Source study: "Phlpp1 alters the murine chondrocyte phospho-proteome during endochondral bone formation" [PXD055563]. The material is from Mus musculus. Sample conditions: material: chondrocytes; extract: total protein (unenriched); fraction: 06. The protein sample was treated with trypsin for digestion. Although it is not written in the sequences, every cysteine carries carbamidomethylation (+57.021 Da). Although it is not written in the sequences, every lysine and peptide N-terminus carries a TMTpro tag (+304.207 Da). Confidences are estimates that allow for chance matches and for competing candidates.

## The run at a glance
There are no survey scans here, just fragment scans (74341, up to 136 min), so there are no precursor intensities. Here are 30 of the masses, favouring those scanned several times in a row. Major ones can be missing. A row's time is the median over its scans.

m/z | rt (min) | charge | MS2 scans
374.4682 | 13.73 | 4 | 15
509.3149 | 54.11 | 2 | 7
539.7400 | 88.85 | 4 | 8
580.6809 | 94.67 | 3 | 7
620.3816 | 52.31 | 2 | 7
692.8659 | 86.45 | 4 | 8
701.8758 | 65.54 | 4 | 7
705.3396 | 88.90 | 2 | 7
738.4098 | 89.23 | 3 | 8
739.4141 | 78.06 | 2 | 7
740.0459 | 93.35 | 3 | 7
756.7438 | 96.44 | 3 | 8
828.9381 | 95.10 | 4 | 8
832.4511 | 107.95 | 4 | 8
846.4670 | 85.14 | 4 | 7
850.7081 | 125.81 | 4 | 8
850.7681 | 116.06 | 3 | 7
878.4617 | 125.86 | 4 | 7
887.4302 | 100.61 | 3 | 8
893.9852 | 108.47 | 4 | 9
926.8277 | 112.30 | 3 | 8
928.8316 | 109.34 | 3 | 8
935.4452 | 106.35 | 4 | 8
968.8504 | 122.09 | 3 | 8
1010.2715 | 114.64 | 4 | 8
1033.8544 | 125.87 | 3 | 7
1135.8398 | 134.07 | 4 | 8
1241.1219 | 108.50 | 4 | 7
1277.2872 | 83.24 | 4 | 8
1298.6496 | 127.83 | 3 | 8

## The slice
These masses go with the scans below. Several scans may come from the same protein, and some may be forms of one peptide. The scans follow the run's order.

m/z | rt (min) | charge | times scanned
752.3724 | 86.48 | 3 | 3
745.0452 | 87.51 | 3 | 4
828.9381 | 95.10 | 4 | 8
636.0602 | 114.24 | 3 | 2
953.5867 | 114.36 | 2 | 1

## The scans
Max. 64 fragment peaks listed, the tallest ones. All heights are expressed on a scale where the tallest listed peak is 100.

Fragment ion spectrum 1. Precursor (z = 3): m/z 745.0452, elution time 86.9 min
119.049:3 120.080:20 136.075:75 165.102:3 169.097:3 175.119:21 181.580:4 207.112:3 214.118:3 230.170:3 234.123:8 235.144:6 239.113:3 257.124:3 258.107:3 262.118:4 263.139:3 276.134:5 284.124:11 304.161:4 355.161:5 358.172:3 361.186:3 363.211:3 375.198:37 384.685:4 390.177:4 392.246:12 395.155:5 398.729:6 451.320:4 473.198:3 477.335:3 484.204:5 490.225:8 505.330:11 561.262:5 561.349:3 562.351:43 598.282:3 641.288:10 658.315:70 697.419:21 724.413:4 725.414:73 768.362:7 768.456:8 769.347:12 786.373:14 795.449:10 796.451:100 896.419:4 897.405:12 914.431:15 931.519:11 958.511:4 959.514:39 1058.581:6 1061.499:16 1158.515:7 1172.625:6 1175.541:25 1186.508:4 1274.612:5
What each peak is: immonium F at 120.080, immonium Y at 136.075, int(PA) at 169.097, y1 at 175.119, int(VN) at 214.118, int(NF-28) at 234.123, int(YV-28) at 235.144, int(QQ) at 257.124, int(ADA) at 258.107, int(NF) at 262.118, int(YV) at 263.139, int(FQ) at 276.134, int(PAD) at 284.124, y2 at 304.161, int(PADA) at 355.161, y3-17 at 358.172, int(VNF) at 361.186, y3 at 375.198, y7-18(2+) at 384.685, int(NFQ) at 390.177, b1 at 392.246, y4-17 at 473.198, a2 at 477.335, int(PADAE) at 484.204, y4 at 490.225, b2 at 505.330, y5 at 561.262, b3 at 562.351, y6-17 at 641.288, y6 at 658.315, a4 at 697.419, b4 at 725.414, y7-18 at 768.362, a5 at 768.456, y7-17 at 769.347, y7 at 786.373, b5 at 796.451, y8-18 at 896.419, y8-17 at 897.405, y8 at 914.431, a6 at 931.519, b6 at 959.514, b7 at 1058.581, y9 at 1061.499, y10-17 at 1158.515, b8 at 1172.625, y10 at 1175.541, y11 at 1274.612
Match: SLGYAYVNFQQPADAER
Posterior probability: 99%

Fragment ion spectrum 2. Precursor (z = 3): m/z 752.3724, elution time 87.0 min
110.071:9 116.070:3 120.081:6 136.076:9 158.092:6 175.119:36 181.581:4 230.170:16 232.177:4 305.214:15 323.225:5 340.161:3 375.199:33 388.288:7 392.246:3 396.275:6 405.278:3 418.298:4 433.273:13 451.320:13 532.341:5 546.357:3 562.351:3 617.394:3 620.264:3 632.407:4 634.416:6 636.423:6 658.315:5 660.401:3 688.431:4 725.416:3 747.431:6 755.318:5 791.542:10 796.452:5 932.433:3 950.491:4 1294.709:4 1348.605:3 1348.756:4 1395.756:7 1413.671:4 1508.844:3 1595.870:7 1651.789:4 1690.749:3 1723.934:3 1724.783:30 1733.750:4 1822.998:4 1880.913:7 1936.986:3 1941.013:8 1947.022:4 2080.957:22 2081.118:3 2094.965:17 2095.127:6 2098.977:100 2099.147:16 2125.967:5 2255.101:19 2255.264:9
What each peak is: immonium F at 120.081, immonium Y at 136.076, y1-17 at 158.092, y1 at 175.119, tag ion at 305.214, y3 at 375.199, b1 at 392.246, b3 at 562.351, b4 at 725.416, b5 at 796.452, y16(2+) at 932.433, y15-17 at 1733.750, b14 at 1880.913, parent at 2255.101
Match: SLGYAYVNFQQPADAER + a sodium ion in place of a proton (+21.982 Da) (site open)
Posterior probability: 40%
Other candidates: other (prob. 60%)

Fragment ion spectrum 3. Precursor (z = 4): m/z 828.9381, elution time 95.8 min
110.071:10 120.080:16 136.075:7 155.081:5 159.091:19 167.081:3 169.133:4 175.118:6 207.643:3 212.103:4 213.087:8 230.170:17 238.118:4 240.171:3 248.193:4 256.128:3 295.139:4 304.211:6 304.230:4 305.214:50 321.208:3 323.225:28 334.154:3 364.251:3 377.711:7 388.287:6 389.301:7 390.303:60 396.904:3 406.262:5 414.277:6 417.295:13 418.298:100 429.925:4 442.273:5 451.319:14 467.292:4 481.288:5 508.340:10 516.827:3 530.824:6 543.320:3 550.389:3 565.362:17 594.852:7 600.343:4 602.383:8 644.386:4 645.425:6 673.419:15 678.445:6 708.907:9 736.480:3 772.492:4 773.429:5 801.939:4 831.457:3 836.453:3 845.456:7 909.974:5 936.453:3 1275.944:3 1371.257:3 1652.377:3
What each peak is: nothing assigned
Match: unassigned

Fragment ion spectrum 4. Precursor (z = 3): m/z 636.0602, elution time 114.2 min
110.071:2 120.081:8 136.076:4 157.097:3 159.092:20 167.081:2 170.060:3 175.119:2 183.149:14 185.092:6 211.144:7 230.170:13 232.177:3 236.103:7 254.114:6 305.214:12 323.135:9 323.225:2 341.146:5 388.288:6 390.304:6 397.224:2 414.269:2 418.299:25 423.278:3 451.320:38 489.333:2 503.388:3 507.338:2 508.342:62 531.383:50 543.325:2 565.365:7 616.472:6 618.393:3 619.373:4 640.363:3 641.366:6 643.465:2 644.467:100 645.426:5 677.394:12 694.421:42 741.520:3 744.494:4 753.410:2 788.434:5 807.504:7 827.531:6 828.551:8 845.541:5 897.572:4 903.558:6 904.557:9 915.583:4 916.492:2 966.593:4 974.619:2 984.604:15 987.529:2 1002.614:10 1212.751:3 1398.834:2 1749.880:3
What each peak is: int(PS-28) at 157.097, immonium W at 159.092, int(PS-18) at 167.081, int(LP-28) at 183.149, int(PS) at 185.092, int(LP) at 211.144, tag ion at 305.214, a1 at 390.304, int(PLW) at 397.224, b1 at 418.299, y1 at 451.320, a2 at 503.388, y2 at 508.342, b2 at 531.383, a3 at 616.472, b3 at 644.467, y3-17 at 677.394, y3 at 694.421, b4 at 741.520, y4 at 807.504, b5 at 828.551, b6-18 at 897.572, y5 at 904.557, b6 at 915.583, a7 at 974.619, b7-18 at 984.604, b7 at 1002.614, b9 at 1212.751, b10 at 1398.834
Match: LLLPSSSPLWGK
Posterior probability: 99%

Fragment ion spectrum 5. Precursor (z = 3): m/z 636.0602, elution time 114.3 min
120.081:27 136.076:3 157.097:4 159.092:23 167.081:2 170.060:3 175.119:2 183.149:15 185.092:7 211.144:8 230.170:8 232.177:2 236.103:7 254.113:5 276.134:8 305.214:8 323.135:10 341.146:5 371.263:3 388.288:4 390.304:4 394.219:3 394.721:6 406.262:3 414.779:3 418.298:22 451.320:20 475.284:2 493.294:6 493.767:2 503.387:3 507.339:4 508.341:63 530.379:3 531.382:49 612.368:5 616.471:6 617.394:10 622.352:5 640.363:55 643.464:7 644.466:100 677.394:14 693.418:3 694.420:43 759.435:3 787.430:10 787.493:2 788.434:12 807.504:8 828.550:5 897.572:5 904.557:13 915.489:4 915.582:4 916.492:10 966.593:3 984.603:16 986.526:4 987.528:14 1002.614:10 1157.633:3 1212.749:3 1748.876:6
Same precursor as scan 4 and at about the same time. Shared peaks include that scan's b6, b7, b9, y1, y2, y3, y4 and y5.
What each peak is: int(PS-28) at 157.097, immonium W at 159.092, int(PS-18) at 167.081, int(LP-28) at 183.149, int(PS) at 185.092, int(LP) at 211.144, tag ion at 305.214, a1 at 390.304, b1 at 418.298, y1 at 451.320, a2 at 503.387, y2 at 508.341, b2 at 531.382, a3 at 616.471, b3 at 644.466, y3-17 at 677.394, y3 at 694.420, y4 at 807.504, b5 at 828.550, b6-18 at 897.572, y5 at 904.557, b6 at 915.582, b7-18 at 984.603, b7 at 1002.614, b9 at 1212.749
Match: LLLPSSSPLWGK
Posterior probability: 99%

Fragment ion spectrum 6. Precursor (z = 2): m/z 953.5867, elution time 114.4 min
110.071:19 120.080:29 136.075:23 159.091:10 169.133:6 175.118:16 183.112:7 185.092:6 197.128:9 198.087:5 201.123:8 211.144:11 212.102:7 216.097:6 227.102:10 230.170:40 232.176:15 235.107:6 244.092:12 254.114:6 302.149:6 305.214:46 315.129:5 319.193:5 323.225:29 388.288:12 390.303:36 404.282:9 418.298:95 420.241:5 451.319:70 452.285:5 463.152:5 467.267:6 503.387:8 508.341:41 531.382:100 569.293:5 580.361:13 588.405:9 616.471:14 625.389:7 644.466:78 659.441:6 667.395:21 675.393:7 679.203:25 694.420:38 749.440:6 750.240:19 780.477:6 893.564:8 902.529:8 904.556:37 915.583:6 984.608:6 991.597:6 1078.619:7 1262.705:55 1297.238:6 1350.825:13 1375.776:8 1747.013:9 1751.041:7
Same neutral mass as scan 4, at another charge and at about the same time. Recurring here: that scan's b1, b2, b3, b6, y1, y2, y3 and y5.
What each peak is: immonium W at 159.091, int(PS) at 185.092, int(LP) at 211.144, tag ion at 305.214, a1 at 390.303, b1 at 418.298, y1 at 451.319, a2 at 503.387, y2 at 508.341, b2 at 531.382, int(PSSSPL) at 569.293, a3 at 616.471, b3 at 644.466, y3 at 694.420, y5 at 904.556, b6 at 915.583, b7-18 at 984.608, y6 at 991.597, y7 at 1078.619, y9 at 1262.705
Match: LLLPSSSPLWGK
Posterior probability: 99%

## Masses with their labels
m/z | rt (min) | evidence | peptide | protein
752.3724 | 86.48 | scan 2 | SLGYAYVNFQQPADAER + a sodium ion in place of a proton (+21.982 Da) (site open) (only a guess) | Pabpc1, if the peptide is right
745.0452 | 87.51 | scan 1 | SLGYAYVNFQQPADAER | Pabpc1
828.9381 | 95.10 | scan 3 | not assigned | -
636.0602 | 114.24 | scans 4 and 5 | LLLPSSSPLWGK | Noc2l
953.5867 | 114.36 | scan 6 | LLLPSSSPLWGK | Noc2l